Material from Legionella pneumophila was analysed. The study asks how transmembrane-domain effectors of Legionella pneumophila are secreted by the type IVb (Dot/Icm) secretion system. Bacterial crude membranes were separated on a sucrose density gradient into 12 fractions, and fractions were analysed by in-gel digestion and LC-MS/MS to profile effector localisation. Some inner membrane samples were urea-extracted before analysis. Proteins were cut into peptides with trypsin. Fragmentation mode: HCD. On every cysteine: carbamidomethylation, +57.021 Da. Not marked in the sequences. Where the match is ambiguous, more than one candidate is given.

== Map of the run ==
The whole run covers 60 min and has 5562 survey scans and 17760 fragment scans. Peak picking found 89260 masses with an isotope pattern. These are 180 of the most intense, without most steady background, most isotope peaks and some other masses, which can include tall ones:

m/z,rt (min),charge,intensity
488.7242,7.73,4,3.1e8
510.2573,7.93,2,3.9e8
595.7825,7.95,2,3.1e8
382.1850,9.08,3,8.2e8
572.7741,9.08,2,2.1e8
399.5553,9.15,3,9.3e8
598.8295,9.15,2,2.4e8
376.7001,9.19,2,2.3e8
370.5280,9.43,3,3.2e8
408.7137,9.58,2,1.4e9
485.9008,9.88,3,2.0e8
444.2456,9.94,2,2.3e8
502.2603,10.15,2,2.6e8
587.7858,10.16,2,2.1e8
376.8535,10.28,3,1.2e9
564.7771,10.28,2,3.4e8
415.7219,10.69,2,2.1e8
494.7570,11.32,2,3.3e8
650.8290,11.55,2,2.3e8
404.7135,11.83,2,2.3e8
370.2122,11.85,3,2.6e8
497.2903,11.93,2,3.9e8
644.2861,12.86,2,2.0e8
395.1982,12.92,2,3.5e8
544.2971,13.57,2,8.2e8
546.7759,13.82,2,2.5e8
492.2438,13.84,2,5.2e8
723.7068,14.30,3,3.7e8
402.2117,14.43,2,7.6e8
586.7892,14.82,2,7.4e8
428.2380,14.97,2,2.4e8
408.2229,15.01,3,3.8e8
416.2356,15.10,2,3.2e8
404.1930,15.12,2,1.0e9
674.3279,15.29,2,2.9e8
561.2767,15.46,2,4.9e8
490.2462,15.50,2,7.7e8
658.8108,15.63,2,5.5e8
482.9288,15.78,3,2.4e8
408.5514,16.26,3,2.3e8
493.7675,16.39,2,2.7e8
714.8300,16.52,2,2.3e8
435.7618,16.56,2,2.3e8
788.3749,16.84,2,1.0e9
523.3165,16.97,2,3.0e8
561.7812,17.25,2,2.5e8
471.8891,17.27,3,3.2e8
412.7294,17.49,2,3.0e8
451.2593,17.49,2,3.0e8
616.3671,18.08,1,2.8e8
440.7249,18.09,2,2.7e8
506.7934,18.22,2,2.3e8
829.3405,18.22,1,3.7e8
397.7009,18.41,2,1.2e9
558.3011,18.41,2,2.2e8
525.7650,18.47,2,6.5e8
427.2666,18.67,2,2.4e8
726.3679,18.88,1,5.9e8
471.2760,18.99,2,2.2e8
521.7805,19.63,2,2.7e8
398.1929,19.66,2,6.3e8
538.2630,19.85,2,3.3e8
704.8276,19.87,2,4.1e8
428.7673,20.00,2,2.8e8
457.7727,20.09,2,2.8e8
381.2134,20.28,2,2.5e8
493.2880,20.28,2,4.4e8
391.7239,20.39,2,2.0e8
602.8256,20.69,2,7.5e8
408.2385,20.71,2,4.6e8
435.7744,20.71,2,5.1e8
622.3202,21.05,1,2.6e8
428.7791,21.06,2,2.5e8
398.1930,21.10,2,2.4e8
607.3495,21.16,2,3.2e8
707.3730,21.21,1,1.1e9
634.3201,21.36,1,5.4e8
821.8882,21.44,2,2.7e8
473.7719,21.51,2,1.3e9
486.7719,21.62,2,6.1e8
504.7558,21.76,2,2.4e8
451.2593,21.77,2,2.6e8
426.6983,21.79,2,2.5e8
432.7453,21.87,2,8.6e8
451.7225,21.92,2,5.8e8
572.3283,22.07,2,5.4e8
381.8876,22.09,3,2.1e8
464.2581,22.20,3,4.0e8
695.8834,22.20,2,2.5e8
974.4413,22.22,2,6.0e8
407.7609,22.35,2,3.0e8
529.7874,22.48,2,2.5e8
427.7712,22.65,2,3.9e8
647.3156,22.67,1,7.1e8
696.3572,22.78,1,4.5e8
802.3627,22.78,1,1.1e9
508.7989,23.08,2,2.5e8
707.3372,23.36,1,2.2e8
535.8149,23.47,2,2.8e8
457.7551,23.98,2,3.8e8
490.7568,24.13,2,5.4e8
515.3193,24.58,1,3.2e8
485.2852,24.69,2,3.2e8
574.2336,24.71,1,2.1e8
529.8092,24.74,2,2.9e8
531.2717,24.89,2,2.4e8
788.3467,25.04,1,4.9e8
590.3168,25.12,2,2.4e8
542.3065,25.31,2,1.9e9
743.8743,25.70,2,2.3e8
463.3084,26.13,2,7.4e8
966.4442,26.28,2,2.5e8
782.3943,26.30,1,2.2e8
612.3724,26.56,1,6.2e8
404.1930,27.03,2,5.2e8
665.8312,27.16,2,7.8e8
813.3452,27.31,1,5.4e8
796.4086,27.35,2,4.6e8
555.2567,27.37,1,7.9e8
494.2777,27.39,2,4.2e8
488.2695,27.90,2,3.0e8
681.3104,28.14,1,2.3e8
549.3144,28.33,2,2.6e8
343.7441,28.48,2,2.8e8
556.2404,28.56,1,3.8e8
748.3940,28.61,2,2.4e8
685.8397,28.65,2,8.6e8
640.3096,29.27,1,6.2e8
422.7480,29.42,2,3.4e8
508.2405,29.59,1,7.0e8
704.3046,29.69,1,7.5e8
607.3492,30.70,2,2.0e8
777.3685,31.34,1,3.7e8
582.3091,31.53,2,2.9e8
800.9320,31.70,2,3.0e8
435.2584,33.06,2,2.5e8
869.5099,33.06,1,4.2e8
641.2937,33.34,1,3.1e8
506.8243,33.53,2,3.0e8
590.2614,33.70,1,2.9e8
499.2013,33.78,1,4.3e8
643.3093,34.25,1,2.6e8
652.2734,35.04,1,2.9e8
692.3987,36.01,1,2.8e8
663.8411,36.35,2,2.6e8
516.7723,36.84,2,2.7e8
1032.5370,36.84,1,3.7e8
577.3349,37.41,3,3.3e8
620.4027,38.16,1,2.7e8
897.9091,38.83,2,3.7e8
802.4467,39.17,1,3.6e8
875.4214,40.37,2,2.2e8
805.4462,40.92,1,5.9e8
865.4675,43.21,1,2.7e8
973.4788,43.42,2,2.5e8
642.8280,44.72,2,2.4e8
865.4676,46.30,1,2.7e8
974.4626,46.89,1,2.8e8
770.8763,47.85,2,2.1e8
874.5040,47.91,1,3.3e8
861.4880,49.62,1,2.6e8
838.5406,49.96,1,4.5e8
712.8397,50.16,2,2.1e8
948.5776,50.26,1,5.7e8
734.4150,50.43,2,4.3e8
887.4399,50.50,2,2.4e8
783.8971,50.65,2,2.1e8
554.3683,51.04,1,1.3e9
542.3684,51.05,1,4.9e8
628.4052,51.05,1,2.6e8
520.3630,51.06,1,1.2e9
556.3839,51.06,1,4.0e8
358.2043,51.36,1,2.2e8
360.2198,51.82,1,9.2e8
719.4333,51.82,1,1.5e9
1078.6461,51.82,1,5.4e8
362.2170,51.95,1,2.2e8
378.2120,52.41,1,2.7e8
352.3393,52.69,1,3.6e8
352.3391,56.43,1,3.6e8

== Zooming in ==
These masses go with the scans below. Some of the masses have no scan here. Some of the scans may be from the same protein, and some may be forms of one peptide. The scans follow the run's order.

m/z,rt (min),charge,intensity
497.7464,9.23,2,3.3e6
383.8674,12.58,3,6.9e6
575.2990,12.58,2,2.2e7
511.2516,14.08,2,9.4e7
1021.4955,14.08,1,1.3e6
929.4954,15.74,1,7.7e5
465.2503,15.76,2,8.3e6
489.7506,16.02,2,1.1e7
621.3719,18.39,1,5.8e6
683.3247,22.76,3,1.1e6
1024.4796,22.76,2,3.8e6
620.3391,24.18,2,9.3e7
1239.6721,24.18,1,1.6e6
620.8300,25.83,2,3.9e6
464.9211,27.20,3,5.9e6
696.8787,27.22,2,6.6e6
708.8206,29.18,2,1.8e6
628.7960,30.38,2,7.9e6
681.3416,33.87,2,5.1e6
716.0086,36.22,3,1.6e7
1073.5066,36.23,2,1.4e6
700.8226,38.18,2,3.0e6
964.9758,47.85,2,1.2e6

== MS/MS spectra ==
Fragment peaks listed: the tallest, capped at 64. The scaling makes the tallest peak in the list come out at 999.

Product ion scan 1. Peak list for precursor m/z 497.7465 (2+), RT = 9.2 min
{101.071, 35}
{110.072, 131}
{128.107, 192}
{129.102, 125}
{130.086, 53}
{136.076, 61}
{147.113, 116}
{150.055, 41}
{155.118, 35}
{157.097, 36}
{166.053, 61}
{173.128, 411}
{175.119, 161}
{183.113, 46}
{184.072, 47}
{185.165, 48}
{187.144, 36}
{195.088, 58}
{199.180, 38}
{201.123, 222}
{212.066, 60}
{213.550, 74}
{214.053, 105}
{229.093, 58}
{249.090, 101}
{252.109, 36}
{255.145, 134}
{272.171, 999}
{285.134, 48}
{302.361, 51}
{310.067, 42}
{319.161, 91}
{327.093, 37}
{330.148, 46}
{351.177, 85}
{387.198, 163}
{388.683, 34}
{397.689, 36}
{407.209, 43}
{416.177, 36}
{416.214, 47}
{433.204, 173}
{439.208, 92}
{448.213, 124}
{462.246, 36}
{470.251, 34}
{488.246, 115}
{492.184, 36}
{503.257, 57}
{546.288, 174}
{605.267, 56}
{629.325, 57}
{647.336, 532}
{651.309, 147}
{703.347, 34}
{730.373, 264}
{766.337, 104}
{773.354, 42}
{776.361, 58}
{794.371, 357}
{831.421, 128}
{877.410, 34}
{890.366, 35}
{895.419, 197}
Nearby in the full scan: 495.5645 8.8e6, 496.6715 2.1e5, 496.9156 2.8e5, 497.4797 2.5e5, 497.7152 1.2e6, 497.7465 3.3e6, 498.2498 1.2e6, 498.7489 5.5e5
Annotation: y_1 (147.113), y_3 (319.161), y_4 (433.204), y_5 (546.288), y_6 (647.336), y_7 (794.371), y_7^2 (397.689), y_8 (895.419), y_8^2 (448.213), b_2 (201.123), y_1-18 (129.102), y_1-17 (130.086), y_4-17 (416.177), y_6-18 (629.325), y_7-64 (730.373), y_7-18 (776.361), y_7-18^2 (388.683), y_8-64 (831.421), y_8-18 (877.410), y_8-64^2 (416.214), y_8-18^2 (439.208), b_2-18 (183.113), b_3-18 (330.148), a_2 (173.128), int(TM[Oxidation]) (249.090)
Shortlist:
1. VTM[Oxidation]TLNGDK: 99%

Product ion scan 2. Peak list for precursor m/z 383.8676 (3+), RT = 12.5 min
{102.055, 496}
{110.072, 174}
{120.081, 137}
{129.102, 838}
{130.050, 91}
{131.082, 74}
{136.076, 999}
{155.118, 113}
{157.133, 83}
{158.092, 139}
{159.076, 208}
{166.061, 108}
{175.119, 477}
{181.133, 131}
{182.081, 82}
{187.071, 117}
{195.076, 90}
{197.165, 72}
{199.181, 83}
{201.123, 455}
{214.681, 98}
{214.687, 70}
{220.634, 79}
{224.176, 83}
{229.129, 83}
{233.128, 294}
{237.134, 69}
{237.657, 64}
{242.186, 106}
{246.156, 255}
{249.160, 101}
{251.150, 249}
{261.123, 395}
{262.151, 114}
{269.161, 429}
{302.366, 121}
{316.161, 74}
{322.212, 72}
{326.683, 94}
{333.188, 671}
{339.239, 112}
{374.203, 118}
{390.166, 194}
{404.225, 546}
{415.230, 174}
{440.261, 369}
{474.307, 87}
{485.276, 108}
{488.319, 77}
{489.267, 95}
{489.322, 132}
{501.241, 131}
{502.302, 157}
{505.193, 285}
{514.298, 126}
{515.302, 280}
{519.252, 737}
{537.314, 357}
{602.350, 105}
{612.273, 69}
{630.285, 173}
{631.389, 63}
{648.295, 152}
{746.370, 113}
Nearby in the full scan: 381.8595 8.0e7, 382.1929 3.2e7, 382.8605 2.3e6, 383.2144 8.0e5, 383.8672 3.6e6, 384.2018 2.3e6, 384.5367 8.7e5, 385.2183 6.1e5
Annotation: y_1 (175.119), y_2 (246.156), y_3 (333.188), y_4 (404.225), y_5 (519.252), y_6 (648.295), b_2 (242.186), b_3 (339.239), b_4 (502.302), b_6 (746.370), y_1-17 (158.092), y_2-17 (229.129), y_3-17 (316.161), y_5-18 (501.241), y_6-18 (630.285), b_2-18 (224.176), b_3-17 (322.212), b_4-17 (485.276), a_4 (474.307), int(PYE) (390.166), int(PYED) (505.193), imm E (102.055), imm Y (136.076)
Shortlist:
1. KIPYEDASAR: 99%

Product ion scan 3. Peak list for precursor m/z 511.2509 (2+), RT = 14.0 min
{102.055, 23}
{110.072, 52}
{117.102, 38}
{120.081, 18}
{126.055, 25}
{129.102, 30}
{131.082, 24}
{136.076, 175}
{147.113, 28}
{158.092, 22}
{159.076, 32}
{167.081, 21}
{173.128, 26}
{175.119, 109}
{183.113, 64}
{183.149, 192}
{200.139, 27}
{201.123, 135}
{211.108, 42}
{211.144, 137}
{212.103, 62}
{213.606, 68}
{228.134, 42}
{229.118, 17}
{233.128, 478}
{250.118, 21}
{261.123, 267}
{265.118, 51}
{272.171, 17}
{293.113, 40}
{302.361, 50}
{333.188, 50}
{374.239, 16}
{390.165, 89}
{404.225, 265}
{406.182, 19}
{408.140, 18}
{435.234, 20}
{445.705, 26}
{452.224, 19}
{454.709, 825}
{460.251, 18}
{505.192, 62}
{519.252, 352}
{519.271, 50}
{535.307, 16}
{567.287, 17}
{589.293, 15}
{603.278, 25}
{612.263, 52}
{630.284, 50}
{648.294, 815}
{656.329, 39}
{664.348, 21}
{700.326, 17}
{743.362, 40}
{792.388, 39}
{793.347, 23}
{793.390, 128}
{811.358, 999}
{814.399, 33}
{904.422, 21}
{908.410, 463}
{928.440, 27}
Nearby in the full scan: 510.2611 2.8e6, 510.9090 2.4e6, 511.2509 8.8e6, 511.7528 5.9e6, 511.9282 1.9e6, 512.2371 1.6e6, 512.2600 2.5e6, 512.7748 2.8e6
Relative to scan 2, this peptide measures about 128.09 Da lighter. Recurring here: that scan's y_1, y_3, y_4, y_5 and y_6. Shifted by that mass: scan 2's b_3 to 211.144 (b_2 here).
Annotation: y_1 (175.119), y_3 (333.188), y_4 (404.225), y_5 (519.252), y_6 (648.294), y_7 (811.358), y_7^2 (406.182), y_8 (908.410), y_8^2 (454.709), b_2 (211.144), y_1-17 (158.092), y_6-18 (630.284), y_7-18 (793.347), y_8-18^2 (445.705), a_2 (183.149), int(AS-28) (131.082), int(AS) (159.076), int(PY-28) (233.128), int(PY) (261.123), int(YE-28) (265.118), int(YE) (293.113), int(PYE) (390.165), int(YED) (408.140), int(PYED) (505.192), imm E (102.055), imm Y (136.076)
Shortlist:
1. IPYEDASAR: 99%

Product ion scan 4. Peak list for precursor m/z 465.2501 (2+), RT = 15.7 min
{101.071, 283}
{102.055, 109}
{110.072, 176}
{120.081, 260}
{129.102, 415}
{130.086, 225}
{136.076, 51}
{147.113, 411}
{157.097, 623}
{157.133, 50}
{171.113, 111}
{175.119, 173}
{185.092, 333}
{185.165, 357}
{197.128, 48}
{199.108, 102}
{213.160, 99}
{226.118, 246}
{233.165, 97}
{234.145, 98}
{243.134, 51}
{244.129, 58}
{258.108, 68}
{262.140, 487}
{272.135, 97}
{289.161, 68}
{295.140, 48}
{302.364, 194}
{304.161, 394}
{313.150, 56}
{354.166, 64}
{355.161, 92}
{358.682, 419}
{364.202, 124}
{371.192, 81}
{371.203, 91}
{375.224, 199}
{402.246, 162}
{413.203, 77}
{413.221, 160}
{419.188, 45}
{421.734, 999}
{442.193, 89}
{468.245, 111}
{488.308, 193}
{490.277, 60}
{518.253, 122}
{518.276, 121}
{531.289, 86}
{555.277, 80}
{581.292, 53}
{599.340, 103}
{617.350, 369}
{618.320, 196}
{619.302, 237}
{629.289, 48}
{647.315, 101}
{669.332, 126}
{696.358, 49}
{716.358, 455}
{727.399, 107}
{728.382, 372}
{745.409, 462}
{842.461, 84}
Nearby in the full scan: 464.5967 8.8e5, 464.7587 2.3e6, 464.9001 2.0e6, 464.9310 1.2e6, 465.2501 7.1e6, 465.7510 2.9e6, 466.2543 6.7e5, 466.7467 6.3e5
Annotation: y_1 (147.113), y_2 (262.140), y_3 (375.224), y_4 (488.308), y_5 (617.350), y_6 (745.409), y_7 (842.461), y_7^2 (421.734), b_2 (185.092), b_3 (313.150), b_4 (442.193), b_5 (555.277), y_1-18 (129.102), y_1-17 (130.086), y_2-18 (244.129), y_5-18 (599.340), y_6-18 (727.399), y_6-17 (728.382), y_6-18^2 (364.202), y_7-17^2 (413.221), b_3-18 (295.140), a_2 (157.097), int(PQ) (226.118), int(EL) (243.134), int(QE) (258.108), int(PQE) (355.161), int(QEL) (371.192), int(PQEL) (468.245), int(PQELID) (696.358), imm Q (101.071), imm E (102.055)
Shortlist:
1. SPQELIDK: 99%

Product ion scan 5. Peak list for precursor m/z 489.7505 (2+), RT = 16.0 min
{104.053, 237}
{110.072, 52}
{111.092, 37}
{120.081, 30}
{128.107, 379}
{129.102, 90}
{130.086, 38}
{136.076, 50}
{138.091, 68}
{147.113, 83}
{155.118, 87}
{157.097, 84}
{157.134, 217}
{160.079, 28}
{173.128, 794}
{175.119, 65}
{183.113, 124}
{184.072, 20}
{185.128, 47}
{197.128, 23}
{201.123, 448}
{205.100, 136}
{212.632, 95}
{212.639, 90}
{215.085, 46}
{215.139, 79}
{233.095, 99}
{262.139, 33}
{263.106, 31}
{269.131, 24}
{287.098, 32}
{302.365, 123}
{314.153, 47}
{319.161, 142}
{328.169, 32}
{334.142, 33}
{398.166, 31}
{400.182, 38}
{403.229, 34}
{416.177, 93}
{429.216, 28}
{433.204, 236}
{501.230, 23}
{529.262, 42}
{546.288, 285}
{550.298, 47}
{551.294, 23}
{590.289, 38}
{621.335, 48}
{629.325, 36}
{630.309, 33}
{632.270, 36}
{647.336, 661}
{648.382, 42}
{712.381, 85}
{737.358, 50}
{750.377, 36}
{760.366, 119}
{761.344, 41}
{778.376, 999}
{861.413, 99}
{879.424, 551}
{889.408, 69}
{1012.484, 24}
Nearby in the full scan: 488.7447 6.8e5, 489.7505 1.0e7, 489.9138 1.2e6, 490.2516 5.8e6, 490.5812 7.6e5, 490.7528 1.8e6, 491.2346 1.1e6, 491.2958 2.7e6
Against scan 1, this peptide measures about 15.99 Da lighter. Shared peaks include scan 1's b_2, y_1, y_3 and y_6. Moved by the same mass: that scan's y_7 to 778.376, y_8 to 879.424.
Annotation: y_1 (147.113), y_2 (262.139), y_3 (319.161), y_6 (647.336), y_7 (778.376), y_8 (879.424), b_2 (201.123), y_1-18 (129.102), y_1-17 (130.086), y_4-17 (416.177), y_5-17 (529.262), y_6-18 (629.325), y_6-17 (630.309), y_7-18 (760.366), y_7-17 (761.344), y_8-18 (861.413), b_2-18 (183.113), b_3-18 (314.153), a_2 (173.128), int(TL-18) (197.128), int(TM-28) (205.100), int(TM-18) (215.085), int(TL) (215.139), int(TM) (233.095), int(NGD) (287.098), int(TMT) (334.142), int(LNGD) (400.182), imm M (104.053)
Shortlist:
1. VTMTLNGDK: 99%

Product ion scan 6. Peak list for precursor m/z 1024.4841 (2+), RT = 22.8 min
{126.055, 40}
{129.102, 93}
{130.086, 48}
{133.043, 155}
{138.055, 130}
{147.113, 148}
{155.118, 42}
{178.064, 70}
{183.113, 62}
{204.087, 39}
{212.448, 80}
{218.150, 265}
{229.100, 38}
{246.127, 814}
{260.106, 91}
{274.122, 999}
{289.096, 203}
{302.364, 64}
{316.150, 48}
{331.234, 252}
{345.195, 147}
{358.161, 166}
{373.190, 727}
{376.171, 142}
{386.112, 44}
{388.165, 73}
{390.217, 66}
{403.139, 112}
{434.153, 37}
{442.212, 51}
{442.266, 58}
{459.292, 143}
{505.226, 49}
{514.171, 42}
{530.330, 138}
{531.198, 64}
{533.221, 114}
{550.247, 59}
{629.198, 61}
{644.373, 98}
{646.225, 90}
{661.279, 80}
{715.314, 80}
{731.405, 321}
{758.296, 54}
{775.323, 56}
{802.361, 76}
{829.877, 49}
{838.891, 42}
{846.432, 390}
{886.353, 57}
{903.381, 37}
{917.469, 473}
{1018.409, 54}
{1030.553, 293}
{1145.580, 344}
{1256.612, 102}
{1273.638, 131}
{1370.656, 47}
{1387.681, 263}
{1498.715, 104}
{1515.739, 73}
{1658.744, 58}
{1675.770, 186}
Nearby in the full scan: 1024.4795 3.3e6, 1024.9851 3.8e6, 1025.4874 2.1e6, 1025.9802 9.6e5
Annotation: y_1 (147.113), y_2 (218.150), y_3 (331.234), y_4 (459.292), y_5 (530.330), y_6 (644.373), y_7 (731.405), y_8 (846.432), y_9 (917.469), y_10 (1030.553), y_11 (1145.580), y_12 (1273.638), y_13 (1387.681), y_14 (1515.739), y_15 (1675.770), b_2 (274.122), b_3 (373.190), b_4 (533.221), b_5 (661.279), b_6 (775.323), b_7 (903.381), b_8 (1018.409), y_1-18 (129.102), y_1-17 (130.086), y_4-17 (442.266), y_12-17 (1256.612), y_13-17 (1370.656), y_14-17 (1498.715), y_15-17 (1658.744), y_15-17^2 (829.877), b_6-17 (758.296), b_7-17 (886.353), a_1 (133.043), a_2 (246.127), a_3 (345.195), a_4 (505.226), int(VC) (260.106), int(CQ) (289.096), int(VCQ) (388.165), int(CQN) (403.139), int(CQNQ) (531.198)
Shortlist:
1. CLVCQNQDLADSNAQLAK: 99%

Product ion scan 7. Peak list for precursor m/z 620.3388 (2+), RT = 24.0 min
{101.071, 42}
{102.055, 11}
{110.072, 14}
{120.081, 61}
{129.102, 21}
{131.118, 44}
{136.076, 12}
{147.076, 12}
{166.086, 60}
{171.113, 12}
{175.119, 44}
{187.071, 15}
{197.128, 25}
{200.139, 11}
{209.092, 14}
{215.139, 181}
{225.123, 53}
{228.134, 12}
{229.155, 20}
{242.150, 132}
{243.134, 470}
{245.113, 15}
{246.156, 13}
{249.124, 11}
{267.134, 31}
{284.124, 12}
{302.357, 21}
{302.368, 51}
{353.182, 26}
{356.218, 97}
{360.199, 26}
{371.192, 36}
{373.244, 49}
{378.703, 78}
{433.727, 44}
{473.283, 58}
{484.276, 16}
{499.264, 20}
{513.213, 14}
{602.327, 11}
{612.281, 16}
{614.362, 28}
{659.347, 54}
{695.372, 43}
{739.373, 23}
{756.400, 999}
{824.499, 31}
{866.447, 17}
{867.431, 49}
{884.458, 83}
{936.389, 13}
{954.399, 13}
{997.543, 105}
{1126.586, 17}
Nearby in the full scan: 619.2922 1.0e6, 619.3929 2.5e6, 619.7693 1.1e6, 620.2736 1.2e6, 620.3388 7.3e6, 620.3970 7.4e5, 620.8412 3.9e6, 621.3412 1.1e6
Annotation: y_1 (175.119), y_2 (246.156), y_3 (360.199), y_4 (473.283), y_5 (602.327), y_6 (659.347), y_7 (756.400), y_7^2 (378.703), y_8 (884.458), y_9 (997.543), y_10 (1126.586), b_2 (243.134), b_3 (356.218), b_4 (484.276), y_7-17 (739.373), y_8-18 (866.447), y_8-17 (867.431), y_8-18^2 (433.727), b_2-18 (225.123), a_2 (215.139), int(GE) (187.071), int(LN-28) (200.139), int(LN) (228.134), int(LQ) (242.150), int(PGE) (284.124), int(ELQ-18) (353.182), int(ELQ) (371.192), imm Q (101.071), imm E (102.055)
Shortlist:
1. IELQPGELNAR: 99%

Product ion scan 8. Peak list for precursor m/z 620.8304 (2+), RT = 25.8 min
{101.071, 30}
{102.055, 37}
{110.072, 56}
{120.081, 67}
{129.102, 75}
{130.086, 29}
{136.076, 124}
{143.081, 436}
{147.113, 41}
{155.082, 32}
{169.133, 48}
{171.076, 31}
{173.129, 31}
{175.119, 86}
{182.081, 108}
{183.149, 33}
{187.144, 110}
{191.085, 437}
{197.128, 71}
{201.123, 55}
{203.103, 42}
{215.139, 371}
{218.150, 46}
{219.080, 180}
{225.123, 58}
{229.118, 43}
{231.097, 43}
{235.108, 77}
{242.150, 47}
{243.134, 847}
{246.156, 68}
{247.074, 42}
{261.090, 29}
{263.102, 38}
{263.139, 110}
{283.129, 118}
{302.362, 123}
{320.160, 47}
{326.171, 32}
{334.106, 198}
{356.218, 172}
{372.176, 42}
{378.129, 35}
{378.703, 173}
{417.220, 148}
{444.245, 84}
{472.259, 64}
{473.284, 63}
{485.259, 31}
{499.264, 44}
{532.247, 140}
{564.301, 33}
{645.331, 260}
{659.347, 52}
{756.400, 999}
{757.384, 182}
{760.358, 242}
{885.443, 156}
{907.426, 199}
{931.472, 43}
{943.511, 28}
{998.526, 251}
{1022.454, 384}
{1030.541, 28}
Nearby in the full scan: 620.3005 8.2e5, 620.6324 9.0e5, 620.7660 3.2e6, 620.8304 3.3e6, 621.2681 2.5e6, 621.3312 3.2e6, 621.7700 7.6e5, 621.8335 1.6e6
Against scan 7, this peptide measures about 0.98 Da heavier. Recurring here: scan 7's b_2, b_3, y_1, y_2, y_4, y_6, y_7 and y_7^2. Moved by the same mass: scan 7's b_4 to 485.259, y_8 to 885.443, y_9 to 998.526.
Annotation: y_1 (175.119), y_2 (246.156), y_4 (473.284), y_6 (659.347), y_7 (756.400), y_7^2 (378.703), y_8 (885.443), y_9 (998.526), b_2 (243.134), b_3 (356.218), b_4 (485.259), b_2-18 (225.123), b_5-18 (564.301), a_2 (215.139), int(PG) (155.082), int(ELQ[Deamidated]) (372.176), imm E (102.055)
Shortlist:
1. IELQ[Deamidated]PGELNAR: 99%

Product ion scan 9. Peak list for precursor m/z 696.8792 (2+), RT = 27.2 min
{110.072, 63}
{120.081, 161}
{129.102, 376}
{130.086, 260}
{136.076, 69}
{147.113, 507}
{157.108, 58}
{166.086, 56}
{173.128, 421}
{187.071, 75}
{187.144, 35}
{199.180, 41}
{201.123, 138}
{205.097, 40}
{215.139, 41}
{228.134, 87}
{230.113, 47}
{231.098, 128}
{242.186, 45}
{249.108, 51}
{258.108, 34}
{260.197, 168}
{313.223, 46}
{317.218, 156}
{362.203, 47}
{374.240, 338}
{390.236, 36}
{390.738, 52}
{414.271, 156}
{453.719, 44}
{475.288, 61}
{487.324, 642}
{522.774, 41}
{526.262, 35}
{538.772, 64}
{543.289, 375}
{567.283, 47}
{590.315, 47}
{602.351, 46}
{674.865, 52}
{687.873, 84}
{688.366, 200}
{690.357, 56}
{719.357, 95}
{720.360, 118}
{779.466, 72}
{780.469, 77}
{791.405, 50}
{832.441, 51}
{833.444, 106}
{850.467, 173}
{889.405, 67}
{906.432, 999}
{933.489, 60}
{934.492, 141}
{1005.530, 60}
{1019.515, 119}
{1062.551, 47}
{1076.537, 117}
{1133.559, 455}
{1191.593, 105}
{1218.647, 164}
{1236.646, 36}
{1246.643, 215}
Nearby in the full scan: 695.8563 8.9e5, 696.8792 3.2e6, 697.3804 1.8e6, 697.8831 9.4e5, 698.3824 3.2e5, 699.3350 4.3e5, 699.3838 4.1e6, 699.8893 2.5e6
Annotation: y_1 (147.113), y_2 (260.197), y_3 (317.218), y_4 (374.240), y_5 (487.324), y_6 (602.351), y_8 (850.467), y_12 (1236.646), b_5 (543.289), b_6 (690.357), b_7 (791.405), b_8 (906.432), b_8^2 (453.719), b_9 (1019.515), b_10 (1076.537), b_10^2 (538.772), b_11 (1133.559), b_11^2 (567.283), b_12 (1246.643), y_1-18 (129.102), y_1-17 (130.086), y_2-18 (242.186), y_8-17 (833.444), y_12-18 (1218.647), b_5-17 (526.262), b_8-17 (889.405), p-18^2 (687.873), p-17^2 (688.366), int(VT-28) (173.128), int(AD) (187.071), int(VT) (201.123), int(IGG) (228.134), imm F (120.081)
Shortlist:
1. RVTADFTDIGGLK: 99%

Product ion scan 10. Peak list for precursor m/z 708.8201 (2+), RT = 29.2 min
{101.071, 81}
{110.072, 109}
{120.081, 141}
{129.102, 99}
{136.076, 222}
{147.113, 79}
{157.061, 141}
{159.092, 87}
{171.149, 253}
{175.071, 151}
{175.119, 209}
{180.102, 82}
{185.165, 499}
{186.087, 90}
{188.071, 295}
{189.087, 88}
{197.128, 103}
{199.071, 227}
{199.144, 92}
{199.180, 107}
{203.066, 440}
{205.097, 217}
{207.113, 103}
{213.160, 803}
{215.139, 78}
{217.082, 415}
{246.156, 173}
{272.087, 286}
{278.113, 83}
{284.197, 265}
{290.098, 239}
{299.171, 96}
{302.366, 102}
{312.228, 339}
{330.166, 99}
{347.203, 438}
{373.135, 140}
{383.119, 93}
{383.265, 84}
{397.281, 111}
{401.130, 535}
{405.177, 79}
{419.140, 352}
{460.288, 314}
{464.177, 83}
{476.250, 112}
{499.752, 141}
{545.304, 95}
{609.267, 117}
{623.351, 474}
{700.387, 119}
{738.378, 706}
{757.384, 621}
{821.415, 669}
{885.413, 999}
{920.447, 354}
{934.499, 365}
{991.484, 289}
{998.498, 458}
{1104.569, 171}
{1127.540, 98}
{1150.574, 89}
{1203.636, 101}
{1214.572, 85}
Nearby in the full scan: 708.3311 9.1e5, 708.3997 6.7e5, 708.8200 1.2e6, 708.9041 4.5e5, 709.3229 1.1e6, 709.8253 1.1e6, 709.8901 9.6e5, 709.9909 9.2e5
Annotation: y_1 (175.119), y_2 (246.156), y_3 (347.203), y_4 (460.288), y_5 (623.351), y_6 (738.378), y_7 (885.413), y_8 (998.498), y_8^2 (499.752), y_9 (1127.540), y_10 (1214.572), b_2 (203.066), b_3 (290.098), b_4 (419.140), y_7-64 (821.415), y_8-64 (934.499), y_10-64 (1150.574), b_3-18 (272.087), b_4-18 (401.130), a_2 (175.071), int(SE-28) (189.087), int(LT-18) (197.128), int(SE-18) (199.071), int(LT) (215.139), int(SE) (217.082), int(SEI) (330.166), imm Y (136.076)
Shortlist:
1. SDSEIM[Oxidation]DYLTAR: 99%
Likely interfering peptide: VIVLAYPDQNGVK, 2+, precursor 708.40. Ions: y_1 (147.113), b_2 (213.160), b_3 (312.228), y_5 (545.304), y_7 (757.384), y_8 (920.447), y_9 (991.484), y_10 (1104.569), y_11 (1203.636)

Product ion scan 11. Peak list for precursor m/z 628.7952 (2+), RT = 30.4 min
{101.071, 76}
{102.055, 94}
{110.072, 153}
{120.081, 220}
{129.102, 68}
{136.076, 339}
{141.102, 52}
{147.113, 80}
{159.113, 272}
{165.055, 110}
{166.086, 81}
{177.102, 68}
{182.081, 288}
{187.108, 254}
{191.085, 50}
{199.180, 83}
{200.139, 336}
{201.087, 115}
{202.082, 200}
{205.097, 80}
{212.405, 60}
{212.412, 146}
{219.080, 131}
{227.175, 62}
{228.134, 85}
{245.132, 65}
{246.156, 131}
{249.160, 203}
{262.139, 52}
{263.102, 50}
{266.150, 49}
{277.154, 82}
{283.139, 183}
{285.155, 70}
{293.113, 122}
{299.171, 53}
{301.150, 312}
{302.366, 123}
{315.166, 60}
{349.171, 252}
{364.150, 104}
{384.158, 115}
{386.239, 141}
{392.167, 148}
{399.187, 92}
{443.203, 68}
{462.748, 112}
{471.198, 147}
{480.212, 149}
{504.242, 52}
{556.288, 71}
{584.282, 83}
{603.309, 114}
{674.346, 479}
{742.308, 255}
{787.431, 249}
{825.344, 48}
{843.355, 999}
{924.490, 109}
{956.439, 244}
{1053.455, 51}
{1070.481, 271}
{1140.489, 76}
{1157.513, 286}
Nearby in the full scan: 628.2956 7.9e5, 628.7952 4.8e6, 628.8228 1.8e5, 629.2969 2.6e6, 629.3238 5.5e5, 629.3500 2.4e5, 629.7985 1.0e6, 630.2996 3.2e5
Annotation: y_1 (147.113), y_2 (262.139), y_3 (349.171), y_4 (480.212), y_6 (742.308), y_7 (843.355), y_8 (956.439), y_9 (1070.481), y_10 (1157.513), b_2 (187.108), b_3 (301.150), y_1-18 (129.102), y_7-18 (825.344), y_9-17 (1053.455), y_10-17 (1140.489), b_3-18 (283.139), a_2 (159.113), int(MS-28) (191.085), int(NI-28) (200.139), int(SN) (202.082), int(MS) (219.080), int(NI) (228.134), int(DF) (263.102), int(SNI) (315.166), int(TDF) (364.150), imm F (120.081)
Shortlist:
1. VSNITDFMSDK: 99%

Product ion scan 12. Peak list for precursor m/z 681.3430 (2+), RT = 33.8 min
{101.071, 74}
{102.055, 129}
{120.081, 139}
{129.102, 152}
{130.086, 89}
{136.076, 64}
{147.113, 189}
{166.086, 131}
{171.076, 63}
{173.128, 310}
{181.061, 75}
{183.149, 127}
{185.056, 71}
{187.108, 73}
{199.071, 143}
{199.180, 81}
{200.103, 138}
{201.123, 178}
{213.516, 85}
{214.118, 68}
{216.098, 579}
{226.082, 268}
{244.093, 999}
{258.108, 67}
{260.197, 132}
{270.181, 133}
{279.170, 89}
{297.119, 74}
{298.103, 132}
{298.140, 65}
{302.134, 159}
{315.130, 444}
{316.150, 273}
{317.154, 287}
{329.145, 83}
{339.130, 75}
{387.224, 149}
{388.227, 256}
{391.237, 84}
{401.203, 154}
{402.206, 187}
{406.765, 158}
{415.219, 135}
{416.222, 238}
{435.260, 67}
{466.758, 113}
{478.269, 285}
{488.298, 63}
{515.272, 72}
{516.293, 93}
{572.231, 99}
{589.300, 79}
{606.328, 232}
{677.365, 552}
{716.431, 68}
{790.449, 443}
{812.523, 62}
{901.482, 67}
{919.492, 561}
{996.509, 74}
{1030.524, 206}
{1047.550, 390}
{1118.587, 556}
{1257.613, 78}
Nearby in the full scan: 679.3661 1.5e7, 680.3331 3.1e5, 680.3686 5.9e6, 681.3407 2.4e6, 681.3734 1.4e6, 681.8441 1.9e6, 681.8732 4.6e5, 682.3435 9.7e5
Annotation: y_1 (147.113), y_2 (260.197), y_3 (391.237), y_4 (478.269), y_5 (606.328), y_6 (677.365), y_7 (790.449), y_8 (919.492), y_9 (1047.550), y_10 (1118.587), b_2 (244.093), b_3 (315.130), b_5 (572.231), y_1-18 (129.102), y_1-17 (130.086), y_5-17 (589.300), y_8-18 (901.482), y_9-17 (1030.524), y_9-18^2 (515.272), b_2-18 (226.082), b_3-18 (297.119), b_3-17 (298.103), a_2 (216.098), int(AQ) (200.103), int(QE) (258.108), int(EAQ) (329.145), imm Q (101.071), imm E (102.055)
Shortlist:
1. NEAQELAQSMLK: 99%

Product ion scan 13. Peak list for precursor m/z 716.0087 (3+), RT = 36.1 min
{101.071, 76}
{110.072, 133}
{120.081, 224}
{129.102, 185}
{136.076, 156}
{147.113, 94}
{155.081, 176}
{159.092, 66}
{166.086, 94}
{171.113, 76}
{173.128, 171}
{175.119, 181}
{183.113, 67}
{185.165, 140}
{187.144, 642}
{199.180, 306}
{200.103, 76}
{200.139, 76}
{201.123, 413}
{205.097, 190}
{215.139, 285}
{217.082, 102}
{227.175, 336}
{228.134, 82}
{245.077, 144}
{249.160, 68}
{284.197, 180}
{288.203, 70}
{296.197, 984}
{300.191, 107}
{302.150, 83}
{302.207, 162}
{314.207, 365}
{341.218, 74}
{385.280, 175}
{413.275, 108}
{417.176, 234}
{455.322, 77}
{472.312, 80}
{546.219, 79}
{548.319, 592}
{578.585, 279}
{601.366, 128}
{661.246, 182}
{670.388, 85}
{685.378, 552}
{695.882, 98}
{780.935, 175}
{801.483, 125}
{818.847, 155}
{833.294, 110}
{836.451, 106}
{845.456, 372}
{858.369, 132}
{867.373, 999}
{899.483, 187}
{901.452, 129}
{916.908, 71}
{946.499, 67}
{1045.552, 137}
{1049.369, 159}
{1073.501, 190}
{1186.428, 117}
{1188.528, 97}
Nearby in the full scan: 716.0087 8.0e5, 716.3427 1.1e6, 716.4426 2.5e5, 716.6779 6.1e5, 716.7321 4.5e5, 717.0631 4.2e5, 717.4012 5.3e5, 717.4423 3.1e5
Annotation: y_1 (175.119), y_2 (288.203), y_4 (548.319), y_5 (685.378), y_7 (901.452), y_10 (1188.528), y_14^2 (818.847), y_15^2 (867.373), y_16^2 (916.908), b_2 (201.123), b_3 (314.207), b_4 (413.275), y_15-18^2 (858.369), b_2-18 (183.113), b_3-18 (296.197), a_2 (173.128), a_4 (385.280), p^2 (1073.501), int(PG) (155.081), int(GF) (205.097), int(DT) (217.082), int(DE) (245.077), int(SIV) (300.191), int(PGF) (302.150), int(PGFD) (417.176), int(PGFDE) (546.219), int(PGFDED) (661.246), imm H (110.072), imm F (120.081), imm Y (136.076)
Shortlist:
1. ISIVPGFDEDGDTDHPYLR: 99%

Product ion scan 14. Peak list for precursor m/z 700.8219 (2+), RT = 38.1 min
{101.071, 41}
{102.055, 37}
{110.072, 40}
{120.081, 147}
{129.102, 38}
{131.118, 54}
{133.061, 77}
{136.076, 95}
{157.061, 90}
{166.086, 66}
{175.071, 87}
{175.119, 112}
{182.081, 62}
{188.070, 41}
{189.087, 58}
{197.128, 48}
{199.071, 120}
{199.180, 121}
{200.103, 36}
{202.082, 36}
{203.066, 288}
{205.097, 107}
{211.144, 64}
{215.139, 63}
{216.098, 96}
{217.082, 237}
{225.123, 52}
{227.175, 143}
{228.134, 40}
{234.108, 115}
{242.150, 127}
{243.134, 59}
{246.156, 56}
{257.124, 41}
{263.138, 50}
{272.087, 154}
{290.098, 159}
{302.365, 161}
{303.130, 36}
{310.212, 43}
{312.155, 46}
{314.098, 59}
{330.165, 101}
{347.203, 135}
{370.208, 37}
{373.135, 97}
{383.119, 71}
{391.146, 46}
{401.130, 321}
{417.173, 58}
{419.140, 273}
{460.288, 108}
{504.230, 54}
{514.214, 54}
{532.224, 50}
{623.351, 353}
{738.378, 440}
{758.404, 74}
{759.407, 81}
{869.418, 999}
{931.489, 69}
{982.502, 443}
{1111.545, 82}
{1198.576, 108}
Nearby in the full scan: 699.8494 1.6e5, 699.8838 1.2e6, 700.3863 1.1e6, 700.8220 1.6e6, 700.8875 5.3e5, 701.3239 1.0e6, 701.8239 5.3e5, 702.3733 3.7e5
Relative to scan 10, the neutral mass is about 16.00 Da lighter. The peaks in common include that scan's b_3, b_4, y_1, y_2, y_3, y_4, y_5 and y_6. Moved by the same mass: scan 10's y_7 to 869.418, y_8 to 982.502, y_9 to 1111.545, y_10 to 1198.576.
Annotation: y_1 (175.119), y_2 (246.156), y_3 (347.203), y_4 (460.288), y_5 (623.351), y_6 (738.378), y_7 (869.418), y_8 (982.502), y_9 (1111.545), y_10 (1198.576), b_2 (203.066), b_3 (290.098), b_4 (419.140), b_5 (532.224), b_3-18 (272.087), b_4-18 (401.130), b_5-18 (514.214), a_2 (175.071), a_4 (391.146), a_5 (504.230), int(SE-28) (189.087), int(LT-18) (197.128), int(SE-18) (199.071), int(LT) (215.139), int(SE) (217.082), int(EI-18) (225.123), int(EI) (243.134), int(SEI-18) (312.155), int(SEI) (330.165), imm E (102.055), imm Y (136.076)
Shortlist:
1. SDSEIMDYLTAR: 99%

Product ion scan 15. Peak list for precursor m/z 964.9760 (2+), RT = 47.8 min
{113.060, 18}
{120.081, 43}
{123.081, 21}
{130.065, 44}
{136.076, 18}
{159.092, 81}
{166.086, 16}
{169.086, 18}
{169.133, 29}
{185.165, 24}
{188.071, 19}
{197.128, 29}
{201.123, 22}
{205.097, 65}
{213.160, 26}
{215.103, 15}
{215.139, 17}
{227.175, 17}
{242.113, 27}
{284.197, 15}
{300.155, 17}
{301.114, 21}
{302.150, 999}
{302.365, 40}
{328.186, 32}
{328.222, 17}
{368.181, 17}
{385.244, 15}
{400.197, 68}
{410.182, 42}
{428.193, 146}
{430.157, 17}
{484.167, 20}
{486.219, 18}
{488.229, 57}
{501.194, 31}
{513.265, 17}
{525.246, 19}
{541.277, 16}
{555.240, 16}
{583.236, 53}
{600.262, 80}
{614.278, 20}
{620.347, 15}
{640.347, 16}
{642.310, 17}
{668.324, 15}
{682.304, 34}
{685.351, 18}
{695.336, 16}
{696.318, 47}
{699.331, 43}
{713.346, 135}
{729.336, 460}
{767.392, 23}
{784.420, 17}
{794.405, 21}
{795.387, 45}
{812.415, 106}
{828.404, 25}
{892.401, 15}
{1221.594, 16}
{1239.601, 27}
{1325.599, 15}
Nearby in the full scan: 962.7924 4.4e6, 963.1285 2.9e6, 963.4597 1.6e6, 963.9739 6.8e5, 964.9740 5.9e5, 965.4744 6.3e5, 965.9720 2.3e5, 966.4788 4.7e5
Annotation: no ion series assigned
Shortlist: no peptide assigned

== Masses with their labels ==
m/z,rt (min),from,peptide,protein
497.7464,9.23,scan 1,VTM[Oxidation]TLNGDK,Toluene tolerance protein Ttg2C (Q5ZX89)
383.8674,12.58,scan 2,KIPYEDASAR,Toluene tolerance protein Ttg2C (Q5ZX89)
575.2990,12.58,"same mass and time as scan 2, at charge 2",KIPYEDASAR,Toluene tolerance protein Ttg2C (Q5ZX89)
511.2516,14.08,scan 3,IPYEDASAR,Toluene tolerance protein Ttg2C (Q5ZX89)
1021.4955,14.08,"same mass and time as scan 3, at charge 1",IPYEDASAR,Toluene tolerance protein Ttg2C (Q5ZX89)
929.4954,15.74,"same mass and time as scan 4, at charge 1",SPQELIDK,ccmH
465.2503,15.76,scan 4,SPQELIDK,ccmH
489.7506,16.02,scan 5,VTMTLNGDK,Toluene tolerance protein Ttg2C (Q5ZX89)
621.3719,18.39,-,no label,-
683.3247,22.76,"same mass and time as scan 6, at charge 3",CLVCQNQDLADSNAQLAK,ccmH
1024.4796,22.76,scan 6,CLVCQNQDLADSNAQLAK,ccmH
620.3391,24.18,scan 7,IELQPGELNAR,Toluene tolerance protein Ttg2C (Q5ZX89)
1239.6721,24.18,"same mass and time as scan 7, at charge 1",IELQPGELNAR,Toluene tolerance protein Ttg2C (Q5ZX89)
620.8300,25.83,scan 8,IELQ[Deamidated]PGELNAR,Toluene tolerance protein Ttg2C (Q5ZX89)
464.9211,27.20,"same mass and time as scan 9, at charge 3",RVTADFTDIGGLK,Toluene tolerance protein Ttg2C (Q5ZX89)
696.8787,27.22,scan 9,RVTADFTDIGGLK,Toluene tolerance protein Ttg2C (Q5ZX89)
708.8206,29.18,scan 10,SDSEIM[Oxidation]DYLTAR,ccmH
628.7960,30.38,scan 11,VSNITDFMSDK,Toluene tolerance protein Ttg2C (Q5ZX89)
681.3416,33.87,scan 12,NEAQELAQSMLK,ccmH
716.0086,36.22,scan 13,ISIVPGFDEDGDTDHPYLR,Toluene tolerance protein Ttg2C (Q5ZX89)
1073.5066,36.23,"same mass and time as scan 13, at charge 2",ISIVPGFDEDGDTDHPYLR,Toluene tolerance protein Ttg2C (Q5ZX89)
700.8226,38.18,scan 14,SDSEIMDYLTAR,ccmH
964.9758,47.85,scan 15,no label,-

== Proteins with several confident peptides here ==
- Scans 1, 2, 3, 5, 7, 8, 9, 11 and 13: 7 peptides of Toluene tolerance protein Ttg2C (lpg0843, Q5ZX89). These scans cover residues 29-39, 42-54, 72-101 and 113-131 of its 158 residues.
- Scans 4, 6, 10, 12 and 14: 4 peptides of Cytochrome c-type biogenesis protein (ccmH, Q8RPN6). These scans cover residues 46-63, 78-89, 195-206 and 210-217 of its 360 residues.